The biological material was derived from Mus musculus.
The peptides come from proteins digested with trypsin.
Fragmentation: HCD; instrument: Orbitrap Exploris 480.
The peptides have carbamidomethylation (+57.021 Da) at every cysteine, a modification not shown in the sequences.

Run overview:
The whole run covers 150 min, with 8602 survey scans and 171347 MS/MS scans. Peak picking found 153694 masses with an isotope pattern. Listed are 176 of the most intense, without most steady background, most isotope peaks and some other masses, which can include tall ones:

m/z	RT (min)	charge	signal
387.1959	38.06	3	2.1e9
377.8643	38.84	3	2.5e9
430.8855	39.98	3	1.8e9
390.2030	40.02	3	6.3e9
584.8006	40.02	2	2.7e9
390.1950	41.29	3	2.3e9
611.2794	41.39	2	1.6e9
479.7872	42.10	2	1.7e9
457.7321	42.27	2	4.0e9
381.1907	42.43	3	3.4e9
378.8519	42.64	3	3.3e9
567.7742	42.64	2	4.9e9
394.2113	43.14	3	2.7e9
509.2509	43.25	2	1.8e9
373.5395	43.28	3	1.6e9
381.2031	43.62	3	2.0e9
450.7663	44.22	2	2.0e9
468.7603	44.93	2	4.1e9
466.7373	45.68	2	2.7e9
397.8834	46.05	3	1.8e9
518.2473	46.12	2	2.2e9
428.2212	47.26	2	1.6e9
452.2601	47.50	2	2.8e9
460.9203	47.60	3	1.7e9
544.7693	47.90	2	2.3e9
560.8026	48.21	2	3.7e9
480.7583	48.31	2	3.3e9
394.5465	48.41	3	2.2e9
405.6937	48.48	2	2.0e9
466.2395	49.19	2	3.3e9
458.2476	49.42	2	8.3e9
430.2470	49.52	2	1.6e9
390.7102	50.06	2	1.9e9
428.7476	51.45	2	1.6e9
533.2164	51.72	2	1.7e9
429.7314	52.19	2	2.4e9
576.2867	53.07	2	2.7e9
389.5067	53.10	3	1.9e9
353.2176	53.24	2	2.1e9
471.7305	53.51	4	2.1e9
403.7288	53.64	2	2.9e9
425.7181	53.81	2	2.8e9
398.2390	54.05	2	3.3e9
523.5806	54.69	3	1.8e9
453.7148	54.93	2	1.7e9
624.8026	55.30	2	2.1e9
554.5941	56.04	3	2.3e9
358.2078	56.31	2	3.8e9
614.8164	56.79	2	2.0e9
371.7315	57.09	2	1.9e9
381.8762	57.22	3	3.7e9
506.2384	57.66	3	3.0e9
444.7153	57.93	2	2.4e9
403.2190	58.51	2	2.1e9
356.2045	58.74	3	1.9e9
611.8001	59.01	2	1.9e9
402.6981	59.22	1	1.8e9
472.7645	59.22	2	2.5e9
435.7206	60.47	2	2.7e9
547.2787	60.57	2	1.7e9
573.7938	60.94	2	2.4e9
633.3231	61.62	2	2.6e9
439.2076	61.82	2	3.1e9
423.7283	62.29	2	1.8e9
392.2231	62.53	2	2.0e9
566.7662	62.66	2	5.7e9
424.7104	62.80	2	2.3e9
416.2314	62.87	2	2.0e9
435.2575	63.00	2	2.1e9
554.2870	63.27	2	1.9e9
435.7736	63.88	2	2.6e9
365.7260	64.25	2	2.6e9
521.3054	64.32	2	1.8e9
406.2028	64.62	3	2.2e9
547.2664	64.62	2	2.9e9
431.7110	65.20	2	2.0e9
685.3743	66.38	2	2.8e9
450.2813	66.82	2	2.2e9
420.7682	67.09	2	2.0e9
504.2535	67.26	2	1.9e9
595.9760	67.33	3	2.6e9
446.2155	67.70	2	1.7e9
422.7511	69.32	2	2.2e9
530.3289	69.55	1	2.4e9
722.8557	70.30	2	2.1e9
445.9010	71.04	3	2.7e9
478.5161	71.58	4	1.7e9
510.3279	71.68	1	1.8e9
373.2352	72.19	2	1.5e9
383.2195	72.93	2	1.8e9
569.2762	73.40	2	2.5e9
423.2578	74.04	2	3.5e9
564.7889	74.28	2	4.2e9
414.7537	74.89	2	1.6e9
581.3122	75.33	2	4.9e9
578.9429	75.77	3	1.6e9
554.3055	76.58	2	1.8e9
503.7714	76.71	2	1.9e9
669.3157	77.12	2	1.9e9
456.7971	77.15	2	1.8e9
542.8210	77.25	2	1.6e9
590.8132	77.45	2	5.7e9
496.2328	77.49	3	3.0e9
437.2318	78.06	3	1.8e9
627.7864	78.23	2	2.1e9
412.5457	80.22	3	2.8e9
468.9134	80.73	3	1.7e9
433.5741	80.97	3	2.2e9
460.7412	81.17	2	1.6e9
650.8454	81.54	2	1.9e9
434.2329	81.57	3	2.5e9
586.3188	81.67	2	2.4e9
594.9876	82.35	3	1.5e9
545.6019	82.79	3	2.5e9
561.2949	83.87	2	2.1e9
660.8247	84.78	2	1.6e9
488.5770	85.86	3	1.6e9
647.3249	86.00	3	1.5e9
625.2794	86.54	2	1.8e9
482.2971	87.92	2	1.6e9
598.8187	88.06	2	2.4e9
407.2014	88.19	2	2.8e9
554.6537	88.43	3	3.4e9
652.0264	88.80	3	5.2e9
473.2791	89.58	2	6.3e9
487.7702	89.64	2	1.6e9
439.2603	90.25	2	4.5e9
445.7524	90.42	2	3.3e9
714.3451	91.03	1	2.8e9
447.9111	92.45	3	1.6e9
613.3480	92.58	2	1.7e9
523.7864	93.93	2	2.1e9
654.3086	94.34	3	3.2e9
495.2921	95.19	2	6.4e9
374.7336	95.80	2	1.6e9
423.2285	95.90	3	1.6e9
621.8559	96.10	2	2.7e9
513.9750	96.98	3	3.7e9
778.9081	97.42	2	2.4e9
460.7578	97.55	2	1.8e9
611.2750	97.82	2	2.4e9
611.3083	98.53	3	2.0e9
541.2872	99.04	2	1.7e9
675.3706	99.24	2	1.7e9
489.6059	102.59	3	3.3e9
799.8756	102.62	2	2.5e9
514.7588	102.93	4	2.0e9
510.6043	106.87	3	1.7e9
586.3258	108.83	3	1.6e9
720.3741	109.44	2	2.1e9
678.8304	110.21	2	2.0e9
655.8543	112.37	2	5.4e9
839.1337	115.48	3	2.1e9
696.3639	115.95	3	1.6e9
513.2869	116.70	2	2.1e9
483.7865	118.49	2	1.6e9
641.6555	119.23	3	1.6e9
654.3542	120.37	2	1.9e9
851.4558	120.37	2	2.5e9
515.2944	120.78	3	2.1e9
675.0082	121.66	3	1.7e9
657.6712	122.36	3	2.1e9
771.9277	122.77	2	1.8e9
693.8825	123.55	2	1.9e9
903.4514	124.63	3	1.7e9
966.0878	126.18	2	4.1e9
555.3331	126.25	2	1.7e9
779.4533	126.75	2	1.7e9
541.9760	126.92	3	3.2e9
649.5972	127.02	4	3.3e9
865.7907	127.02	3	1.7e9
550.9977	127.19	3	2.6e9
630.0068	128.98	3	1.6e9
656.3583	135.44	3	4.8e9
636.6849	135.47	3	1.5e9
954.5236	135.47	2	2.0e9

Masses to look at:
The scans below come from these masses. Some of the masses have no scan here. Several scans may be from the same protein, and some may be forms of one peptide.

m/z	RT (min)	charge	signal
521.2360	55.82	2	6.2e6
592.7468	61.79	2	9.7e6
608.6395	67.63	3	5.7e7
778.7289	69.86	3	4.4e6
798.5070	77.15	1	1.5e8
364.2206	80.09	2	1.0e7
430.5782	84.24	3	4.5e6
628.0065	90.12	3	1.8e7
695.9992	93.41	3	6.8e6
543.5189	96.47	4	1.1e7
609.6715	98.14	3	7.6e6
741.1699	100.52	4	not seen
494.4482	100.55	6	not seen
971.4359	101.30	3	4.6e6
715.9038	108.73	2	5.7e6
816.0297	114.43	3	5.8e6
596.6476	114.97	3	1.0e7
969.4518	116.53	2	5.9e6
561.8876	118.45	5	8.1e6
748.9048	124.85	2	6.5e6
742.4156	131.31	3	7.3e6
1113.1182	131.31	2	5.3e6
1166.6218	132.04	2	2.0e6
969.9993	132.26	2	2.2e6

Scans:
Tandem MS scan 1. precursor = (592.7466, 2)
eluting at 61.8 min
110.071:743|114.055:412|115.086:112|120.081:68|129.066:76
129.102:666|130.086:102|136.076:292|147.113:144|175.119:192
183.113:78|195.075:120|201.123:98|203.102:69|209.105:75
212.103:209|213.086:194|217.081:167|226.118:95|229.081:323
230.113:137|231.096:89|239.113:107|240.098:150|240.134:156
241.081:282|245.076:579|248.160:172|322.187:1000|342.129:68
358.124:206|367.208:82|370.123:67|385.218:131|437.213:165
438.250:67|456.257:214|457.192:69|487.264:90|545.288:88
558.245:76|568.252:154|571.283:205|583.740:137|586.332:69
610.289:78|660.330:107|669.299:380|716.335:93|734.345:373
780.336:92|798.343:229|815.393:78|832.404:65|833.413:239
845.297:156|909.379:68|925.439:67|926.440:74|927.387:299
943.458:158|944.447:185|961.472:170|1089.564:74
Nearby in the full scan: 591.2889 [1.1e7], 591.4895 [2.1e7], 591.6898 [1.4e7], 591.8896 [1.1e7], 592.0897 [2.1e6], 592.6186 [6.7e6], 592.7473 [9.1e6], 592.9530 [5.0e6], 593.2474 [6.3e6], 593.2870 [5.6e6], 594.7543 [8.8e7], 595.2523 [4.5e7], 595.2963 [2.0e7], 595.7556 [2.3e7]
Fragment matches:
imm. F 120.081
y1 175.119
a2 230.113
b2-H2O 240.098
b2-NH3 241.081
y2 322.187
b3-NH3 370.123
y3 437.213
y4 568.252
parent-H2O²⁺ 583.740
y5 669.299
y6-H2O 780.336
y6 798.343
b7-H2O 845.297
y7-H2O 909.379
y7 927.387
Best candidate: QEEETMDFR (99%)
Source protein: RAC-alpha serine/threonine-protein kinase (Akt1, P31750)

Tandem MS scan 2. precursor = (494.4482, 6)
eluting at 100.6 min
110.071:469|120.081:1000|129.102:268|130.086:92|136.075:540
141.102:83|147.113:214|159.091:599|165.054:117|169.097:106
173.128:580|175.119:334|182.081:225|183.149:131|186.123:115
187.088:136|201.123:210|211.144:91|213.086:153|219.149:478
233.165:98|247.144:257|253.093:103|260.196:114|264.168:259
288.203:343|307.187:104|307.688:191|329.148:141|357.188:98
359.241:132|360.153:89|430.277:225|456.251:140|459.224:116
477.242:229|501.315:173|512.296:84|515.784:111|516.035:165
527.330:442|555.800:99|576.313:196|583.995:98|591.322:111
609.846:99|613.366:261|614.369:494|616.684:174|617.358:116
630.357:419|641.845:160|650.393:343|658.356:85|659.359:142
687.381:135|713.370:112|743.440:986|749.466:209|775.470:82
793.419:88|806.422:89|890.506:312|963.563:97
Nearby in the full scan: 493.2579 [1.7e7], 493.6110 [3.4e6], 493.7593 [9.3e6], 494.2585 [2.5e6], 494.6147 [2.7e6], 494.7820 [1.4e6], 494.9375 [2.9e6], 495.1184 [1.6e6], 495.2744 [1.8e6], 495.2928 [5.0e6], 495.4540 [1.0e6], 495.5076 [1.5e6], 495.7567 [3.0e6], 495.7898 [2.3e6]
Fragment matches:
imm. H 110.071
imm. Y 136.075
y1 175.119
b2 253.093
y5²⁺ 264.168
y2 288.203
b6²⁺ 357.188
y3 359.241
y4 430.277
y5 527.330
b5 576.313
b17³⁺ 616.684
b19³⁺ 687.381
b6 713.370
Best candidate: HDLPLHPAVVKPHLGHVPDYLVPAALR (90%)
Source protein: Probable ATP-dependent RNA helicase DDX56 (Ddx56, Q9D0R4)
Likely interfering peptide: VFLENVIR [z=2] - b2 247.144, y4 501.315, y5 630.357, y6 743.440, y7 890.506

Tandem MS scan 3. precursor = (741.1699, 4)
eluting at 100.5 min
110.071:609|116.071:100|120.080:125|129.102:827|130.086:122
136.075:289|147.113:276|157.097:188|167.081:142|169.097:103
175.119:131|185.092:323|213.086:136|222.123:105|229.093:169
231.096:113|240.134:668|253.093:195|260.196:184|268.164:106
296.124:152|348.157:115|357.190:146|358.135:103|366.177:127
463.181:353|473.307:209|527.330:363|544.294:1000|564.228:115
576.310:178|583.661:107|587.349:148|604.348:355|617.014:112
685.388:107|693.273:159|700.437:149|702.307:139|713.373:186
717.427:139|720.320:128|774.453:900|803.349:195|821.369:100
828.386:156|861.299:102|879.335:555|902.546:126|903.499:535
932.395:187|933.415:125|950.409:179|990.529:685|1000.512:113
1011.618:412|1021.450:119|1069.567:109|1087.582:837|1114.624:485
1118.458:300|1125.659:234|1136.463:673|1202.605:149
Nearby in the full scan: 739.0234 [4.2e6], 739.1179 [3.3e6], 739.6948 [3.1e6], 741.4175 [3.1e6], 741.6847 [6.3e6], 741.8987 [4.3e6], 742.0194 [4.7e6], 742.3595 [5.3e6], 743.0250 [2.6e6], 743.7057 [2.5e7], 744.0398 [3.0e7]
The same neutral mass as scan 2, in a different charge state and at about the same time. The peaks in common include scan 2's b2, b5, b6, b6²⁺, y1 and y5.
Fragment matches:
imm. H 110.071
imm. Y 136.075
y1 175.119
b2 253.093
b6²⁺ 357.190
b3 366.177
y5 527.330
b5 576.310
b16³⁺ 583.661
b11²⁺ 604.348
b6 713.373
y8 902.546
y10 1114.624
Best candidate: HDLPLHPAVVKPHLGHVPDYLVPAALR (90%)
Source protein: Probable ATP-dependent RNA helicase DDX56 (Ddx56, Q9D0R4)
Likely interfering peptide: EKPSYDTEADPSEGLMNVLK [z=3] - y1 147.113, y2 260.196, y4 473.307, b6 720.320, y7 774.453, b7 821.369, y8 903.499, b8 950.409, y9 990.529, b9 1021.450, y10 1087.582, y11 1202.605

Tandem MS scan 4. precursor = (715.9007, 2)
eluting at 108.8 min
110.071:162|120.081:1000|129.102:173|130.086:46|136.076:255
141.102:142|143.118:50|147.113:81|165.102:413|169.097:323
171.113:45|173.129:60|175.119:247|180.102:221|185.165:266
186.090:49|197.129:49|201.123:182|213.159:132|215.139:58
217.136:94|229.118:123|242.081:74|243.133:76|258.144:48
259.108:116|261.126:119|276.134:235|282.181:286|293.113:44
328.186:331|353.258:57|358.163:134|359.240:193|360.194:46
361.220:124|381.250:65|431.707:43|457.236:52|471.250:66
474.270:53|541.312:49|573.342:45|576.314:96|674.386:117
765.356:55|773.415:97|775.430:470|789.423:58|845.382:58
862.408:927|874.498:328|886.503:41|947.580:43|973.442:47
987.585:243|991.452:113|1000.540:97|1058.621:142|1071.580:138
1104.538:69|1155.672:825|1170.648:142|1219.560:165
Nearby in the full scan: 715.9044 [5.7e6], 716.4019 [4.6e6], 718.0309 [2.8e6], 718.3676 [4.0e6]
Fragment matches:
imm. F 120.081
y1 175.119
b2-NH3 259.108
b2 276.134
int PAL 282.181
y3 359.240
int PALV 381.250
y4-NH3 457.236
y4 474.270
y6 674.386
y7 775.430
y8 874.498
y9 987.585
y10 1058.621
y11 1155.672
Best candidate: FQPALVTTVDALR (99%)
Source protein: Ubiquitin carboxyl-terminal hydrolase 24 (Usp24, B1AY13)

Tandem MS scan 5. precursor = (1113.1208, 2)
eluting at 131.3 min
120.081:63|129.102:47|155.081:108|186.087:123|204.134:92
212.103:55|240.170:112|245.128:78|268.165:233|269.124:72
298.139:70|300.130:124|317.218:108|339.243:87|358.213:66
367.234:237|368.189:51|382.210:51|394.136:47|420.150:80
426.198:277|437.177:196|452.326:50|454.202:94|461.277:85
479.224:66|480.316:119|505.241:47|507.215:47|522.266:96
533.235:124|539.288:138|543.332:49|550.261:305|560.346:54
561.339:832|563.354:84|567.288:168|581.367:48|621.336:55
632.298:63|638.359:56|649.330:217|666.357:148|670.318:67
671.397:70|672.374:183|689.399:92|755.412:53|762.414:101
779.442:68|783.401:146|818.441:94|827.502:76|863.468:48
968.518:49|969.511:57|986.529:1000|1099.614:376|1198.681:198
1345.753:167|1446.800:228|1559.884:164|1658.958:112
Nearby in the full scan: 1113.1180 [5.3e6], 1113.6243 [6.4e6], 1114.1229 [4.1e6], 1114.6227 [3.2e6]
Fragment matches:
imm. F 120.081
y1-H2O 129.102
int PG 155.081
b2 186.087
y2 204.134
int NP 212.103
int PF 245.128
int PGI 268.165
int NPG 269.124
int PAE 298.139
b3 300.130
y3 317.218
int PFL 358.213
int PGIV 367.234
int NPGI 382.210
int PAEQ 426.198
b5-NH3 437.177
b5 454.202
int VLTF 461.277
int PGIVL 480.316
b6-NH3 550.261
y5 561.339
b6 567.288
int PGIVLT 581.367
a7 638.359
b7-NH3 649.330
b7 666.357
int PAEQPF 670.318
y6-NH3 672.374
y6 689.399
b8-NH3 762.414
b8 779.442
y7 818.441
b9-NH3 863.468
y9-H2O 968.518
y9-NH3 969.511
y9 986.529
y10 1099.614
y11 1198.681
y12 1345.753
y13 1446.800
y14 1559.884
y15 1658.958
Best candidate: ANNPGIVLTFVLPAEQPFLGK (99%)
Source protein: Probable ATP-dependent RNA helicase DDX56 (Ddx56, Q9D0R4)

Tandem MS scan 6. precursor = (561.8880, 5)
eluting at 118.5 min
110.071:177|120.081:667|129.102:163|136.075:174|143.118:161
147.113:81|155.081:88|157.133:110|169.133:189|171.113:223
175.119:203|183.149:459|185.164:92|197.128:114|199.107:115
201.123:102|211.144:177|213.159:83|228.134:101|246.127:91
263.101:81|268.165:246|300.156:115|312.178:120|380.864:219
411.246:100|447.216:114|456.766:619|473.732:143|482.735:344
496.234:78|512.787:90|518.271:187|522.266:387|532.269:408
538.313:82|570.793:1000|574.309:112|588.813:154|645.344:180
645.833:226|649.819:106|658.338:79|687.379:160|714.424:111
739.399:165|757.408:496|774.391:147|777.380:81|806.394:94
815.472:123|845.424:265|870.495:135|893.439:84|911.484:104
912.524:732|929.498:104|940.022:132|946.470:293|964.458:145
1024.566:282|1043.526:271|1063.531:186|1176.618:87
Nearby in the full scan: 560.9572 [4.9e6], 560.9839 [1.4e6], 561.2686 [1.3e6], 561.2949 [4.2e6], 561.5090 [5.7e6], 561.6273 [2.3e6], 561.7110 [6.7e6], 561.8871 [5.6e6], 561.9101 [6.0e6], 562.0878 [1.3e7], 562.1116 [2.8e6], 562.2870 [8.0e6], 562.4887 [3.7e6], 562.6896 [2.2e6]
Fragment matches:
imm. H 110.071
imm. F 120.081
imm. Y 136.075
a2 143.118
b2 171.113
y1 175.119
int LP-CO 183.149
int VL-CO 185.164
int PT 199.107
int LP 211.144
int VL 213.159
int LN 228.134
int DF 263.101
y2 312.178
y10³⁺ 380.864
y3 411.246
b8²⁺ 447.216
b9²⁺ 482.735
y9²⁺ 522.266
b10²⁺ 532.269
y10²⁺ 570.793
y4 574.309
b11²⁺ 588.813
y5 645.344
b12²⁺ 645.833
y6 774.391
b7 806.394
y7 845.424
y8 946.470
b9 964.458
y9 1043.526
b10 1063.531
b11 1176.618
Best candidate: GIDFHHVSAVLNFDLPPTAEAYVHR (99%)
Source protein: Probable ATP-dependent RNA helicase DDX56 (Ddx56, Q9D0R4)

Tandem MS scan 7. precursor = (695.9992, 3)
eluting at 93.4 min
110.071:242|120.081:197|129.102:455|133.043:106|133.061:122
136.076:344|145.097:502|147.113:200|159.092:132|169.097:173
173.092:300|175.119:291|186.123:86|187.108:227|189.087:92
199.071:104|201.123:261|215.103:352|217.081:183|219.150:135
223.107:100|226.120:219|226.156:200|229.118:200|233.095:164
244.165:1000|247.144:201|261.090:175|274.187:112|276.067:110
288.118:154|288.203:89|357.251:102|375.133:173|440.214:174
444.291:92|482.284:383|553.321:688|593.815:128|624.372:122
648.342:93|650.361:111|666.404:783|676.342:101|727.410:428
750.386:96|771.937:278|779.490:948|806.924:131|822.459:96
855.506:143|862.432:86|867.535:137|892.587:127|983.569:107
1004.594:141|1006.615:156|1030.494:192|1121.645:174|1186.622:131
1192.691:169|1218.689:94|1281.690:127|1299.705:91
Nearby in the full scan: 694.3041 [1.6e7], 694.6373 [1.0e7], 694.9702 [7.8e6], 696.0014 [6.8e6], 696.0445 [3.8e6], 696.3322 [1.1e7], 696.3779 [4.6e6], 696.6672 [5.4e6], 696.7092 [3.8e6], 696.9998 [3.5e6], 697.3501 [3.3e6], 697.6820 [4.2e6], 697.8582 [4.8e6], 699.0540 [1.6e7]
Fragment matches:
imm. H 110.071
imm. C(cam) 133.043
a2 145.097
b2 173.092
y1 175.119
b3 288.118
y2 288.203
y4 482.284
y5 553.321
y6 666.404
y7 779.490
y9 1006.615
y10 1121.645
y11 1192.691
Best candidate: TADCETSEADNILLAGHLR (99%)
Source protein: Ubiquitin carboxyl-terminal hydrolase 24 (Usp24, B1AY13)
Likely interfering peptide: VDIDTPQVDVHGPDLKIPK [z=3] - y1 147.113, b2 215.103, y2 244.165, y3 357.251, y8 867.535, y9 1004.594, y11 1218.689

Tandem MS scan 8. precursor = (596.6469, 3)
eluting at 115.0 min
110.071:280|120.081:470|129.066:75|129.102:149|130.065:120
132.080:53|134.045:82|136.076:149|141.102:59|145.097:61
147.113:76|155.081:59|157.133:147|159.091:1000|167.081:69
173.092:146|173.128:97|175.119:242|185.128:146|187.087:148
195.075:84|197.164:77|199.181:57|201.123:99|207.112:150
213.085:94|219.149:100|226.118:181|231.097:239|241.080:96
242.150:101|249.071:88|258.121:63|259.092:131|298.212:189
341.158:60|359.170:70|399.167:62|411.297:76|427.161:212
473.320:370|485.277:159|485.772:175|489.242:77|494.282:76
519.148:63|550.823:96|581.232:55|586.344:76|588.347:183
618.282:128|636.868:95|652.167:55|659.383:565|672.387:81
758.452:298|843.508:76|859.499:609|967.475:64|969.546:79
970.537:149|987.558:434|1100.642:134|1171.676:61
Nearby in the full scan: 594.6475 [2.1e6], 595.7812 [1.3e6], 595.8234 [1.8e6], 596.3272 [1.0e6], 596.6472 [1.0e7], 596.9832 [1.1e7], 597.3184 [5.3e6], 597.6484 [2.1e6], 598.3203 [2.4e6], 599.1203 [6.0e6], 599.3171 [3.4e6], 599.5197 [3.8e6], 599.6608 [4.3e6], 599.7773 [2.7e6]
Fragment matches:
int AT-CO 145.097
int AT-H2O 155.081
int AI-CO 157.133
imm. W 159.091
int AT 173.092
int TV-CO 173.128
y1 175.119
int AI 185.128
int TV 201.123
a2 231.097
b2-H2O 241.080
int IQ 242.150
int WA 258.121
b2 259.092
int WAT-H2O 341.158
int WAT 359.170
b3-H2O 427.161
y4 473.320
y9-H2O²⁺ 485.277
y9-NH3²⁺ 485.772
y9²⁺ 494.282
y10²⁺ 550.823
y11²⁺ 586.344
y5 588.347
y12²⁺ 636.868
y6 659.383
y13²⁺ 672.387
y7 758.452
y8 859.499
y9-H2O 969.546
y9-NH3 970.537
y9 987.558
y10 1100.642
y11 1171.676
Best candidate: EEWATAIQTVADGLKR (99%)
Source protein: RAC-alpha serine/threonine-protein kinase (Akt1, P31750)

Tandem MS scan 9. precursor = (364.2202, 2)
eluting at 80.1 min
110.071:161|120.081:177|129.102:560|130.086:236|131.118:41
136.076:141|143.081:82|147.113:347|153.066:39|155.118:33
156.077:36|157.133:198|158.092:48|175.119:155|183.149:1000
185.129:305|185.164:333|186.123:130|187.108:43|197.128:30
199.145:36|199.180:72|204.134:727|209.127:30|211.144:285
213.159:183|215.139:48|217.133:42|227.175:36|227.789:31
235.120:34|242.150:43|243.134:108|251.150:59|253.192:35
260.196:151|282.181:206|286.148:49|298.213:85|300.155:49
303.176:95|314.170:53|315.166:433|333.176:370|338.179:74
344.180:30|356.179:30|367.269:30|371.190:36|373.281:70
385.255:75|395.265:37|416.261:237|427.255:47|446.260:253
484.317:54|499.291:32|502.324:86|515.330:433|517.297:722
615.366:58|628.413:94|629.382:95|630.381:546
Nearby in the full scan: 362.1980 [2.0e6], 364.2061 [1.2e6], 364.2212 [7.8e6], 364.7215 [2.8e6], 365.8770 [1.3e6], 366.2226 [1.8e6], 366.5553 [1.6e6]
Fragment matches:
y1-H2O 129.102
y1-NH3 130.086
y1 147.113
int LA-CO 157.133
a2 183.149
int LA 185.129
y2-H2O 186.123
y2-NH3 187.108
y2 204.134
b2 211.144
int LE-CO 215.139
int LE 243.134
b3 282.181
int LAL 298.213
int LEG 300.155
int ALE 314.170
y3-H2O 315.166
y3 333.176
a4 367.269
int ALEG 371.190
b4 395.265
int LALE 427.255
y4 446.260
y5-H2O 499.291
y5 517.297
y6 630.381
Best candidate: PLALEGK (99%)
Source protein: Probable ATP-dependent RNA helicase DDX56 (Ddx56, Q9D0R4)

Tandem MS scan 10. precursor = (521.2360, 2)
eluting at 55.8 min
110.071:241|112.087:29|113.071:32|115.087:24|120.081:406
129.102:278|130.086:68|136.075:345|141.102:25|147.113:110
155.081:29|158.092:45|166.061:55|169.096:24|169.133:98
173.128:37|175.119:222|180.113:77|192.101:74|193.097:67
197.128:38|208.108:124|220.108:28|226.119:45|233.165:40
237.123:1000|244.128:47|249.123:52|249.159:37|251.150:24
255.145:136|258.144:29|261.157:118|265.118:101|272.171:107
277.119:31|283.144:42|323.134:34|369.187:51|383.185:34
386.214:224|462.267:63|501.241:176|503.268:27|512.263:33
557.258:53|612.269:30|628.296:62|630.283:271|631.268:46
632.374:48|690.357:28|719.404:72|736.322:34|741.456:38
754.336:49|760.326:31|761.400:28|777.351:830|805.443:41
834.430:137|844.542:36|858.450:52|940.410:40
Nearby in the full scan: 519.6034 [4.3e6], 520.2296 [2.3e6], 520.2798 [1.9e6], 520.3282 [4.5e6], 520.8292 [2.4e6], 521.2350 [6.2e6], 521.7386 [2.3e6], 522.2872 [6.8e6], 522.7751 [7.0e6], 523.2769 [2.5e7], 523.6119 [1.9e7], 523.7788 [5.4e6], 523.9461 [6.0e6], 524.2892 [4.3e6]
Fragment matches:
imm. R-NH3 112.087
imm. F 120.081
imm. Y 136.075
y1-NH3 158.092
y1 175.119
a2 237.123
int FE-CO 249.123
y2-NH3 255.145
b2 265.118
y2 272.171
int FE 277.119
y3-NH3 369.187
y3 386.214
y4 501.241
y5-H2O 612.269
y5 630.283
y6-NH3 760.326
y6 777.351
y7 940.410
Best candidate: TYFEDNPR (99%)
Source protein: Probable ATP-dependent RNA helicase DDX56 (Ddx56, Q9D0R4)

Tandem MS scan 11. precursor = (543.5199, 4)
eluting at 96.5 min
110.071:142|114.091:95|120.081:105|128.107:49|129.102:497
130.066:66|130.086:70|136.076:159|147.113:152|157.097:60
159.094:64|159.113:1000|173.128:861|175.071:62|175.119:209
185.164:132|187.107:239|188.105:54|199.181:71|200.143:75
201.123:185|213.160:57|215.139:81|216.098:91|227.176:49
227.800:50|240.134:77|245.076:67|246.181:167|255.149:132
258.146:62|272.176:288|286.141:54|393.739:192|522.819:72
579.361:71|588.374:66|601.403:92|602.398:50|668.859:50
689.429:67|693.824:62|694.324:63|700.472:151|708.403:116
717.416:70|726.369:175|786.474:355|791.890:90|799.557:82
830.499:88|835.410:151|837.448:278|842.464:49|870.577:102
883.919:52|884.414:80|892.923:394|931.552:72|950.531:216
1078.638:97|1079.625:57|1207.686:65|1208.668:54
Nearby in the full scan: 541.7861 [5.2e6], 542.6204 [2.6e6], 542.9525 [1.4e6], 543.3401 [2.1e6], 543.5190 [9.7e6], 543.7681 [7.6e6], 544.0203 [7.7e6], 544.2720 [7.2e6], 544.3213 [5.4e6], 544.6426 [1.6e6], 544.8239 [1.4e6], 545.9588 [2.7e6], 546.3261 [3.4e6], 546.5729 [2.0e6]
Fragment matches:
imm. Y 136.076
a2 159.113
y1 175.119
b2 187.107
y3-NH3²⁺ 200.143
y4 579.361
y10²⁺ 668.859
y5 708.403
y11²⁺ 726.369
y12²⁺ 791.890
y13²⁺ 835.410
y6 837.448
y14-H2O²⁺ 883.919
y14-NH3²⁺ 884.414
y14²⁺ 892.923
y7 950.531
y8 1078.638
Best candidate: SVTVDSMDEEKIEEYLKR (99%)
Source protein: General transcription factor IIE subunit 2 (Gtf2e2, Q9D902)

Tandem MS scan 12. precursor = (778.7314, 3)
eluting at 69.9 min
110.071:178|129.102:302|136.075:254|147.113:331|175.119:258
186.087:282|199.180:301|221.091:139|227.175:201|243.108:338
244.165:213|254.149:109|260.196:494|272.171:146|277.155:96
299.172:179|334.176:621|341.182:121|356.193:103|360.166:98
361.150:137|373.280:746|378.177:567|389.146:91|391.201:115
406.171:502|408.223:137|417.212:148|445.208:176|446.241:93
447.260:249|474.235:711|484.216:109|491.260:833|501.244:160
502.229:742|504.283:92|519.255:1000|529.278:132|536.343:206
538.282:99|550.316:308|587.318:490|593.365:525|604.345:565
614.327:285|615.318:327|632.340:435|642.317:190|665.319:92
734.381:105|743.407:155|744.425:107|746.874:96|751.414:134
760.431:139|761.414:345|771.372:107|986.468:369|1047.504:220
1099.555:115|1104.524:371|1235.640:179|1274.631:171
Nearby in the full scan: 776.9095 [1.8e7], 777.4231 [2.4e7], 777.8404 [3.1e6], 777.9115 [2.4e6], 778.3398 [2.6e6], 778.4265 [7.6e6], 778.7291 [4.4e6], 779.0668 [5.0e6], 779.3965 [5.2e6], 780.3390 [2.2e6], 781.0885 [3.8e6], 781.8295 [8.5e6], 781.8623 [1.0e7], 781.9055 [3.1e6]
Fragment matches:
imm. H 110.071
y1-H2O 129.102
y1 147.113
a2 199.180
b2 227.175
y2 244.165
b11-H2O²⁺ 538.282
b7-NH3 734.381
b7 751.414
y6 771.372
y8 986.468
y9 1099.555
b13 1235.640
Best candidate: IIVNSHSPASSAAISQQDFHPK (90%)
Source protein: Ubiquitin carboxyl-terminal hydrolase 24 (Usp24, B1AY13)

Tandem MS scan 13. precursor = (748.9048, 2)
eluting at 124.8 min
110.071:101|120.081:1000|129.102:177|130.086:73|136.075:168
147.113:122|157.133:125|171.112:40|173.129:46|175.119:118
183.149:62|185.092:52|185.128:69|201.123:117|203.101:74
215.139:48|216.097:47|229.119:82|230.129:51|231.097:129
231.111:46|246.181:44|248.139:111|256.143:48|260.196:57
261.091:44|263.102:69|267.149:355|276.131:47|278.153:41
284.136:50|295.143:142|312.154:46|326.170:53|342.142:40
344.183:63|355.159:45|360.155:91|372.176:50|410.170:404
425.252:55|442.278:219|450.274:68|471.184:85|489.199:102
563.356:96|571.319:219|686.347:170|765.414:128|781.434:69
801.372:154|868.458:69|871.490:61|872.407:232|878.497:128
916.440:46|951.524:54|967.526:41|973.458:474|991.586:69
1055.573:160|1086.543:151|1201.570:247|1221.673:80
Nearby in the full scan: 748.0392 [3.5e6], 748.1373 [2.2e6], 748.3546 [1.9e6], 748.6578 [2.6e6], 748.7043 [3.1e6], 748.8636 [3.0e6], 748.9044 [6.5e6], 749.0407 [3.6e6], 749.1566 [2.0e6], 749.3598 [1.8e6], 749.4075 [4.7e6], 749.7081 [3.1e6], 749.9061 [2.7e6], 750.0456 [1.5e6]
Fragment matches:
imm. F 120.081
y1-H2O 129.102
y1-NH3 130.086
y1 147.113
y2 246.181
a2 248.139
b2 276.131
int TEL-H2O 326.170
int TEL 344.183
b3-NH3 360.155
y4 450.274
b4-NH3 489.199
y5 563.356
y7 765.414
y8 878.497
b8-H2O 916.440
y9 991.586
b10-H2O 1086.543
y11 1221.673
Best candidate: QFTELLSDIGFVK (99%)
Source protein: Putative ATP-dependent RNA helicase DHX57 (Dhx57, Q6P5D3)

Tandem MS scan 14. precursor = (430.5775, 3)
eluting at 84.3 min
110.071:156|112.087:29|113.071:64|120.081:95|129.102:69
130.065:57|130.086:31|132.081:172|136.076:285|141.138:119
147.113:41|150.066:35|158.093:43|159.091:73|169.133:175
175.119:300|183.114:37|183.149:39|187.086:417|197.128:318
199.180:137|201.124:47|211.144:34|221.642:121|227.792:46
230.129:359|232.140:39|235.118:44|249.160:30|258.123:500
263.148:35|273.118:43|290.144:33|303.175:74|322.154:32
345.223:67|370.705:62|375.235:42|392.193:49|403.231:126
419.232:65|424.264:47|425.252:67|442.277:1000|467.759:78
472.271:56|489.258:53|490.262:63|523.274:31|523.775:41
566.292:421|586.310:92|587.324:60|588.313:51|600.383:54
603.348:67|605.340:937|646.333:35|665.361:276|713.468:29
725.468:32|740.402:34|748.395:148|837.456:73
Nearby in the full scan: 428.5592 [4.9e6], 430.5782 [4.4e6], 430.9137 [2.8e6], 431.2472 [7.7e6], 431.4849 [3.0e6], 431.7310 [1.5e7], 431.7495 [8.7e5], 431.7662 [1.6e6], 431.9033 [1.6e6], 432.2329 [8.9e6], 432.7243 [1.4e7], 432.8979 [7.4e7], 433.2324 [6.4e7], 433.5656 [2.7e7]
Fragment matches:
imm. H 110.071
imm. R-NH3 112.087
y1-NH3 158.093
y1 175.119
a2 199.180
y6²⁺ 370.705
y3 375.235
y7²⁺ 419.232
y8²⁺ 467.759
y4 490.262
y9-H2O²⁺ 523.274
y5 603.348
y6 740.402
y7 837.456
Best candidate: LIEPPHIDSLR (99%)
Source protein: Putative ATP-dependent RNA helicase DHX57 (Dhx57, Q6P5D3)

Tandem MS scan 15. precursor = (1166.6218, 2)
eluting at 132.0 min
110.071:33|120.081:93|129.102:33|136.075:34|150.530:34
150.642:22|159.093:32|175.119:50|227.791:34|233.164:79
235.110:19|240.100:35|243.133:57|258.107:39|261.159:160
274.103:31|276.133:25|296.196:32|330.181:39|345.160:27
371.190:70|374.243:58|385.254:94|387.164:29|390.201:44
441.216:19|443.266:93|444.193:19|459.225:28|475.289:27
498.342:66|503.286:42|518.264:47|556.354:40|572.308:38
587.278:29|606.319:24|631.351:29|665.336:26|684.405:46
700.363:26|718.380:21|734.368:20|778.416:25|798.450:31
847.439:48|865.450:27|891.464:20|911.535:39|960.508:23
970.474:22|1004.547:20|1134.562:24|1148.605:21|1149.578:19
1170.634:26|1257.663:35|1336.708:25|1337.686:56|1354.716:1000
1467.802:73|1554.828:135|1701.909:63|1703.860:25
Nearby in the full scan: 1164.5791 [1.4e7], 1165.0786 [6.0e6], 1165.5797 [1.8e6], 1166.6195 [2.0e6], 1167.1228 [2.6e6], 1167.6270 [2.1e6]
Fragment matches:
imm. F 120.081
y1 175.119
a2 233.164
int FS 235.110
int EQ-H2O 240.100
int LE 243.133
int EQ 258.107
b2 261.159
int QF 276.133
int LEQ 371.190
b3 374.243
y3 385.254
int FLE 390.201
int PSCV 444.193
a4 475.289
y4 498.342
b4 503.286
int FLEQ 518.264
b5 631.351
y6 684.405
b6 778.416
y7 798.450
b7-H2O 847.439
b7 865.450
y8 911.535
b8-H2O 960.508
y10 1170.634
y11 1257.663
y12-H2O 1336.708
y12-NH3 1337.686
y12 1354.716
y13 1467.802
y14 1554.828
y15 1701.909
Best candidate: LFLEQFSIPSCVLNGELPLR (99%)
Source protein: Probable ATP-dependent RNA helicase DDX56 (Ddx56, Q9D0R4)

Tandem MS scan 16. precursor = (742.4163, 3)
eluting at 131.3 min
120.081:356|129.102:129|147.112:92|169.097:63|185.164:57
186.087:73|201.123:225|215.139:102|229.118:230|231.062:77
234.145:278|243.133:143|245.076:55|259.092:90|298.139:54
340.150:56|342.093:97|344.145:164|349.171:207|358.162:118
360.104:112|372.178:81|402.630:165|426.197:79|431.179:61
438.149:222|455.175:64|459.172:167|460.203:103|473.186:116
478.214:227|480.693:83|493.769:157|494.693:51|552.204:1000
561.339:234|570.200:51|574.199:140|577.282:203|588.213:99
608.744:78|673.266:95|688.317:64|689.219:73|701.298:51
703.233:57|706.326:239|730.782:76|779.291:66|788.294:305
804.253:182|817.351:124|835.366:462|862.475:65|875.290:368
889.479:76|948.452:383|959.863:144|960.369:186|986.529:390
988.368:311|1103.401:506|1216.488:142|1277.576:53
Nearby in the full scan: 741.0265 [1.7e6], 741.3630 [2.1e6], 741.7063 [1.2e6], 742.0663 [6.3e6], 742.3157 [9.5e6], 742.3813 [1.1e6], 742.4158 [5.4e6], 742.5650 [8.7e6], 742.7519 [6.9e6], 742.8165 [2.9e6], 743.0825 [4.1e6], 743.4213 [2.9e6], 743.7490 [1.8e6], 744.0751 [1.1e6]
Same neutral mass as scan 5, at another charge and at about the same time. Shared peaks include scan 5's b2, y5 and y9.
Fragment matches:
imm. F 120.081
y1-H2O 129.102
y1 147.112
b2 186.087
y9²⁺ 493.769
y5 561.339
b9-H2O 862.475
y8 889.479
y9 986.529
Best candidate: ANNPGIVLTFVLPAEQPFLGK (90%)
Source protein: Probable ATP-dependent RNA helicase DDX56 (Ddx56, Q9D0R4)

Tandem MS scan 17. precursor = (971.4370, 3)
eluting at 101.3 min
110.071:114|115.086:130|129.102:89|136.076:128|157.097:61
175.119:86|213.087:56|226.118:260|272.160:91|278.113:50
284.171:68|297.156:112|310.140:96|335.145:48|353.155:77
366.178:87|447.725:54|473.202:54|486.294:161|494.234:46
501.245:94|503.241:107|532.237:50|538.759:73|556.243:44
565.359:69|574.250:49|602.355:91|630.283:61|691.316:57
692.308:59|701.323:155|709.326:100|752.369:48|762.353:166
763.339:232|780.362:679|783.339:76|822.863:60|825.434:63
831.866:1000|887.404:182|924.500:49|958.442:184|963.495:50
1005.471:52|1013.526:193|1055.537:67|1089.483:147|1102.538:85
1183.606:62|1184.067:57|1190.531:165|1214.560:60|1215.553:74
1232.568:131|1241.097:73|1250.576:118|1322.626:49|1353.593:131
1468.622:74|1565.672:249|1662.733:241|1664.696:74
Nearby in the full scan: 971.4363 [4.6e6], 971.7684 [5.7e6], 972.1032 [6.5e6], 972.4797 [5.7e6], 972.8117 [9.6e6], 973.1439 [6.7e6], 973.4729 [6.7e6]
Fragment matches:
imm. H 110.071
imm. Y 136.076
y1 175.119
int PD 213.087
int PQ 226.118
int APQ 297.156
int PPD 310.140
b3-H2O 335.145
b3 353.155
int PPDY 473.202
b10-H2O²⁺ 494.234
y3 501.245
b10²⁺ 503.241
b11²⁺ 538.759
int PPDYT 574.250
y4 630.283
b7-H2O 691.316
y5 701.323
b7 709.326
a8 752.369
b8-H2O 762.353
b8-NH3 763.339
b8 780.362
y12²⁺ 783.339
y13-H2O²⁺ 822.863
y13²⁺ 831.866
y6 887.404
y7 958.442
b10 1005.471
y8 1089.483
y9 1190.531
b13-H2O 1232.568
b13 1250.576
y10 1353.593
y11 1468.622
y12 1565.672
y13 1662.733
Best candidate: QSHPTSAAPQASSPPDYTMAWAEYYR (99%)
Source protein: Far upstream element (FUSE) binding protein 3 (Fubp3, Q3TIX6)

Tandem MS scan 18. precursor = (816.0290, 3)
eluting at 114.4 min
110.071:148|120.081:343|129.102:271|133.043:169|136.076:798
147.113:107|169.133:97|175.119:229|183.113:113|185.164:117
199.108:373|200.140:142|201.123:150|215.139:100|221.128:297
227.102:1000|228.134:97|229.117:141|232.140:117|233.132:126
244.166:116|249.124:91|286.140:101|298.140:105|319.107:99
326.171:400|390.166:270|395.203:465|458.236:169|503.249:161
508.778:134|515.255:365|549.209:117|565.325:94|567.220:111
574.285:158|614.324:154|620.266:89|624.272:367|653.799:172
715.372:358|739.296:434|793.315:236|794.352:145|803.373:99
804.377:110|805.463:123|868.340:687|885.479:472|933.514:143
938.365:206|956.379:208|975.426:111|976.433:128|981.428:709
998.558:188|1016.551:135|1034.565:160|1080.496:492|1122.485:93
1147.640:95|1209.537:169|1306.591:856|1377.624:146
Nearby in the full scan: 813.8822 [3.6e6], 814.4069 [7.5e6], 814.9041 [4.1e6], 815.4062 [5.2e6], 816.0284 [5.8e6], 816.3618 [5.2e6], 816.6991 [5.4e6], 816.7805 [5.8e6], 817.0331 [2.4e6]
Fragment matches:
imm. F 120.081
imm. C(cam) 133.043
imm. Y 136.076
y1 175.119
int TP 199.108
int EV-CO 201.123
a2 221.128
int PE 227.102
int EV 229.117
y2 232.140
b2 249.124
int APE 298.140
int CGT 319.107
int PEV 326.171
int PEY 390.166
y3 395.203
int PEYL 503.249
b5-H2O 549.209
b5 567.220
int PEYLA 574.285
y5 624.272
y11²⁺ 653.799
y6 739.296
b7 793.315
y7 868.340
b8-H2O 938.365
b8 956.379
y8 981.428
y9 1080.496
b10-H2O 1122.485
y10 1209.537
y11 1306.591
y12 1377.624
Best candidate: TFCGTPEYLAPEVLEDNDYGR (99%)
Source protein: RAC-alpha serine/threonine-protein kinase (Akt1, P31750) (or a close relative)

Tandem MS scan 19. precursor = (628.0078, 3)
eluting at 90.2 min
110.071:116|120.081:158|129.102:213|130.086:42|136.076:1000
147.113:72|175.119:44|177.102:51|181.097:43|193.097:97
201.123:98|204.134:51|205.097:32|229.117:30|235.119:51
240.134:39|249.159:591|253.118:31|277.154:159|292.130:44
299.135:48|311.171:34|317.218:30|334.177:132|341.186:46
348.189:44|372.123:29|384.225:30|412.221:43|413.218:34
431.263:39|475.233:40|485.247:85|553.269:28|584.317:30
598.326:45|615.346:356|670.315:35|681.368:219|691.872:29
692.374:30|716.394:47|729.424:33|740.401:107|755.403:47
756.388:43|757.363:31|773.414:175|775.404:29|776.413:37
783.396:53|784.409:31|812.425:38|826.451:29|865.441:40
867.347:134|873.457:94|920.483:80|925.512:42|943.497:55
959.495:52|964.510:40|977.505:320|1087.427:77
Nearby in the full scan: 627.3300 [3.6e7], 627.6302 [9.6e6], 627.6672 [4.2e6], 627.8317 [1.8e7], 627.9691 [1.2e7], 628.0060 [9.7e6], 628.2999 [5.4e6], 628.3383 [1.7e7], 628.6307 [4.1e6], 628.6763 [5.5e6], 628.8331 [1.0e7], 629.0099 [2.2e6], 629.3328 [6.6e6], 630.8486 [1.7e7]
Fragment matches:
imm. H 110.071
y1-H2O 129.102
y1-NH3 130.086
y1 147.113
a2 201.123
b2 229.117
b6-H2O²⁺ 348.189
y7 812.425
y8 925.512
Best candidate: DLKLENLMLDKDGHIK (65%) / DIKLENLMLDKDGHIK (25%)
Source protein: RAC-alpha serine/threonine-protein kinase (Akt1, P31750) (or a close relative)
Likely interfering peptide: YLGFGTPSNLGK [z=2] - y2 204.134, b2 277.154, y3 317.218, b3 334.177, y4 431.263, y6 615.346, y7 716.394, y8 773.414, y9 920.483, y10 977.505

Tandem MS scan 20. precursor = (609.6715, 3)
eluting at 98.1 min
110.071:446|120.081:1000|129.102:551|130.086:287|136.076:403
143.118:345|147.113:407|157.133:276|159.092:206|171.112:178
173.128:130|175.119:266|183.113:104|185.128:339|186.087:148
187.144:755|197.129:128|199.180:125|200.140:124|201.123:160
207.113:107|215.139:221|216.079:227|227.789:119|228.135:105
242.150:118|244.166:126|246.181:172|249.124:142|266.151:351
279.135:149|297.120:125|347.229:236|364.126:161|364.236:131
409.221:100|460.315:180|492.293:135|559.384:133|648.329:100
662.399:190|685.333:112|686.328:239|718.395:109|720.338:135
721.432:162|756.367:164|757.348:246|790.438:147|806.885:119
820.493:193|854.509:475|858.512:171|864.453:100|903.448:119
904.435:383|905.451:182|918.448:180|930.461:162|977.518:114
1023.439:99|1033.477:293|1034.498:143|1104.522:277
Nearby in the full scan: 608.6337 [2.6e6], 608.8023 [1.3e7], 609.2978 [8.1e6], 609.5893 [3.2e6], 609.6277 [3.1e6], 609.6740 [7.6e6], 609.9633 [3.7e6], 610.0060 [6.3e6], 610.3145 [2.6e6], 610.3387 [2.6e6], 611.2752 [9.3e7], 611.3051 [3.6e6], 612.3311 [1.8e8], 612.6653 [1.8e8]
Fragment matches:
imm. H 110.071
imm. F 120.081
y1-H2O 129.102
y1-NH3 130.086
y1 147.113
a2 199.180
y2 246.181
y3 347.229
b3 364.236
y4 460.315
b4 492.293
y5 559.384
b6 662.399
Best candidate: LLHQLGFSDEQVLTVK (99%)
Source protein: Ubiquitin carboxyl-terminal hydrolase 24 (Usp24, B1AY13)

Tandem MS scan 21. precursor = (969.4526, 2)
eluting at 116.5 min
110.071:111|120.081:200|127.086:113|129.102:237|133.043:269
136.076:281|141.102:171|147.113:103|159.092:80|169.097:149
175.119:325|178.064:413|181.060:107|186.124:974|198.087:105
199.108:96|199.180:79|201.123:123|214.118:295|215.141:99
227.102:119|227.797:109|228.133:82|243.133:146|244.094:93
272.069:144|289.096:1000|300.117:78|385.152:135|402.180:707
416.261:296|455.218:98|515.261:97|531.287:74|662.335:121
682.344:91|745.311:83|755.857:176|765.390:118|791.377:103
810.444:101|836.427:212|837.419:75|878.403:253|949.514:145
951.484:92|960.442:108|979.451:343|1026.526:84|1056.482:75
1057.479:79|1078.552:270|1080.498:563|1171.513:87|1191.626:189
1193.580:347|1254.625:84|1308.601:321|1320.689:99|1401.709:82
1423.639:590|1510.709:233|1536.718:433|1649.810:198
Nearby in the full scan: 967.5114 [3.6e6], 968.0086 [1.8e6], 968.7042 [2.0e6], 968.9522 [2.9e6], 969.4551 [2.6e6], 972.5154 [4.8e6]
Fragment matches:
a1 133.043
y1 175.119
int LT 215.141
int DQ 244.094
b2-NH3 272.069
b2 289.096
b3-NH3 385.152
b3 402.180
y3 416.261
b4 515.261
y4 531.287
b6 745.311
y6 791.377
y7 878.403
parent-H2O²⁺ 960.442
y8 979.451
y9 1080.498
y10 1193.580
y11 1308.601
y12 1423.639
y13 1536.718
y14 1649.810
Best candidate: CQLLDDLTTSEMDQLR (99%)
Source protein: Ubiquitin carboxyl-terminal hydrolase 24 (Usp24, B1AY13)

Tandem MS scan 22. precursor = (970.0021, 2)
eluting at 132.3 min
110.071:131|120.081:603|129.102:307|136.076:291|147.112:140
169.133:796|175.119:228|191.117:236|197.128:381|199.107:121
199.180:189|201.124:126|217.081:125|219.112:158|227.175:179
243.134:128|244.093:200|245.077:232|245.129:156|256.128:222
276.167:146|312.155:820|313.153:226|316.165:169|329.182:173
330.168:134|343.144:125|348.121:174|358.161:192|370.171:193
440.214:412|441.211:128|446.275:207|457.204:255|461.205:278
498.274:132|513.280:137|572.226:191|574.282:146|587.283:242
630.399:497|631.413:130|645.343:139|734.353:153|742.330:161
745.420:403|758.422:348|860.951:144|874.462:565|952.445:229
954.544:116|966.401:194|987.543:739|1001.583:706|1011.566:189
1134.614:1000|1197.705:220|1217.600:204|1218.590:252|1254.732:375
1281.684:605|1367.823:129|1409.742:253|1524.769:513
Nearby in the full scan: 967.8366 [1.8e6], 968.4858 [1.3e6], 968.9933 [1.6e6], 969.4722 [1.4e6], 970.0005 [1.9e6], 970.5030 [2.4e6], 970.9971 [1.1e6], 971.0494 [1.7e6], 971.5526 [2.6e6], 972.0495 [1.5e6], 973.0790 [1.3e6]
Fragment matches:
imm. F 120.081
y1 175.119
a2 191.117
b2 219.112
y2 276.167
int PVD 312.155
b3 316.165
int LED 358.161
int PVDQ 440.214
y4 446.275
int PVDQF 587.283
y6 630.399
int PVDQFF 734.353
y7 745.420
y15²⁺ 860.951
y8 874.462
y9 987.543
y10 1134.614
y11 1281.684
y12 1409.742
y13 1524.769
Best candidate: AFPVDQFFLEDALAVTR (99%)
Source protein: Putative ATP-dependent RNA helicase DHX57 (Dhx57, Q6P5D3)

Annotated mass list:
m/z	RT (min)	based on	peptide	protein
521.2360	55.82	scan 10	TYFEDNPR	Ddx56
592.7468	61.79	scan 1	QEEETMDFR	Akt1
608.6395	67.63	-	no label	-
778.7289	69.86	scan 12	IIVNSHSPASSAAISQQDFHPK	Usp24
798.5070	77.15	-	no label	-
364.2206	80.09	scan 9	PLALEGK	Ddx56
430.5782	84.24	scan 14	LIEPPHIDSLR	Dhx57
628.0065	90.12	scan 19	DLKLENLMLDKDGHIK (I or L uncertain)	Akt1 (or a close relative)
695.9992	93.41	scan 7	TADCETSEADNILLAGHLR	Usp24
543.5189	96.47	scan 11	SVTVDSMDEEKIEEYLKR	Gtf2e2
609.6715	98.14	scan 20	LLHQLGFSDEQVLTVK	Usp24
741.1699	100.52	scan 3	HDLPLHPAVVKPHLGHVPDYLVPAALR	Ddx56
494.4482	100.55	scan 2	HDLPLHPAVVKPHLGHVPDYLVPAALR	Ddx56
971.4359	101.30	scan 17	QSHPTSAAPQASSPPDYTMAWAEYYR	Fubp3
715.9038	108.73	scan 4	FQPALVTTVDALR	Usp24
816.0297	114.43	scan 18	TFCGTPEYLAPEVLEDNDYGR	Akt1 (or a close relative)
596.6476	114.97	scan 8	EEWATAIQTVADGLKR	Akt1
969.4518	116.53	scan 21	CQLLDDLTTSEMDQLR	Usp24
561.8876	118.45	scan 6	GIDFHHVSAVLNFDLPPTAEAYVHR	Ddx56
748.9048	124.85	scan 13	QFTELLSDIGFVK	Dhx57
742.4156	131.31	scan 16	ANNPGIVLTFVLPAEQPFLGK	Ddx56
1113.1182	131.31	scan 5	ANNPGIVLTFVLPAEQPFLGK	Ddx56
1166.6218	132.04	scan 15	LFLEQFSIPSCVLNGELPLR	Ddx56
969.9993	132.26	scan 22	AFPVDQFFLEDALAVTR	Dhx57

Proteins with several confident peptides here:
- Scans 1, 8, 18 and 19: 4 peptides of RAC-alpha serine/threonine-protein kinase (Akt1, P31750). These scans cover residues 97-121, 274-289 and 308-328 of its 480 residues. 2 of the peptides could also come from a close relative.
- Scans 2, 3, 5, 6, 9, 10, 15 and 16: 6 peptides of Probable ATP-dependent RNA helicase DDX56 (Ddx56, Q9D0R4). These scans cover residues 39-45, 276-295, 348-372, 379-399, 462-469 and 476-502 of its 546 residues.
- Scans 4, 7, 12, 20 and 21: 5 peptides of Ubiquitin carboxyl-terminal hydrolase 24 (Usp24, B1AY13). These scans cover residues 372-384, 1015-1030, 1513-1528, 1550-1568 and 1603-1624 of its 2617 residues.
- Scans 13, 14 and 22: 3 peptides of Putative ATP-dependent RNA helicase DHX57 (Dhx57, Q6P5D3). These scans cover residues 725-741, 1026-1036 and 1167-1179 of its 1388 residues.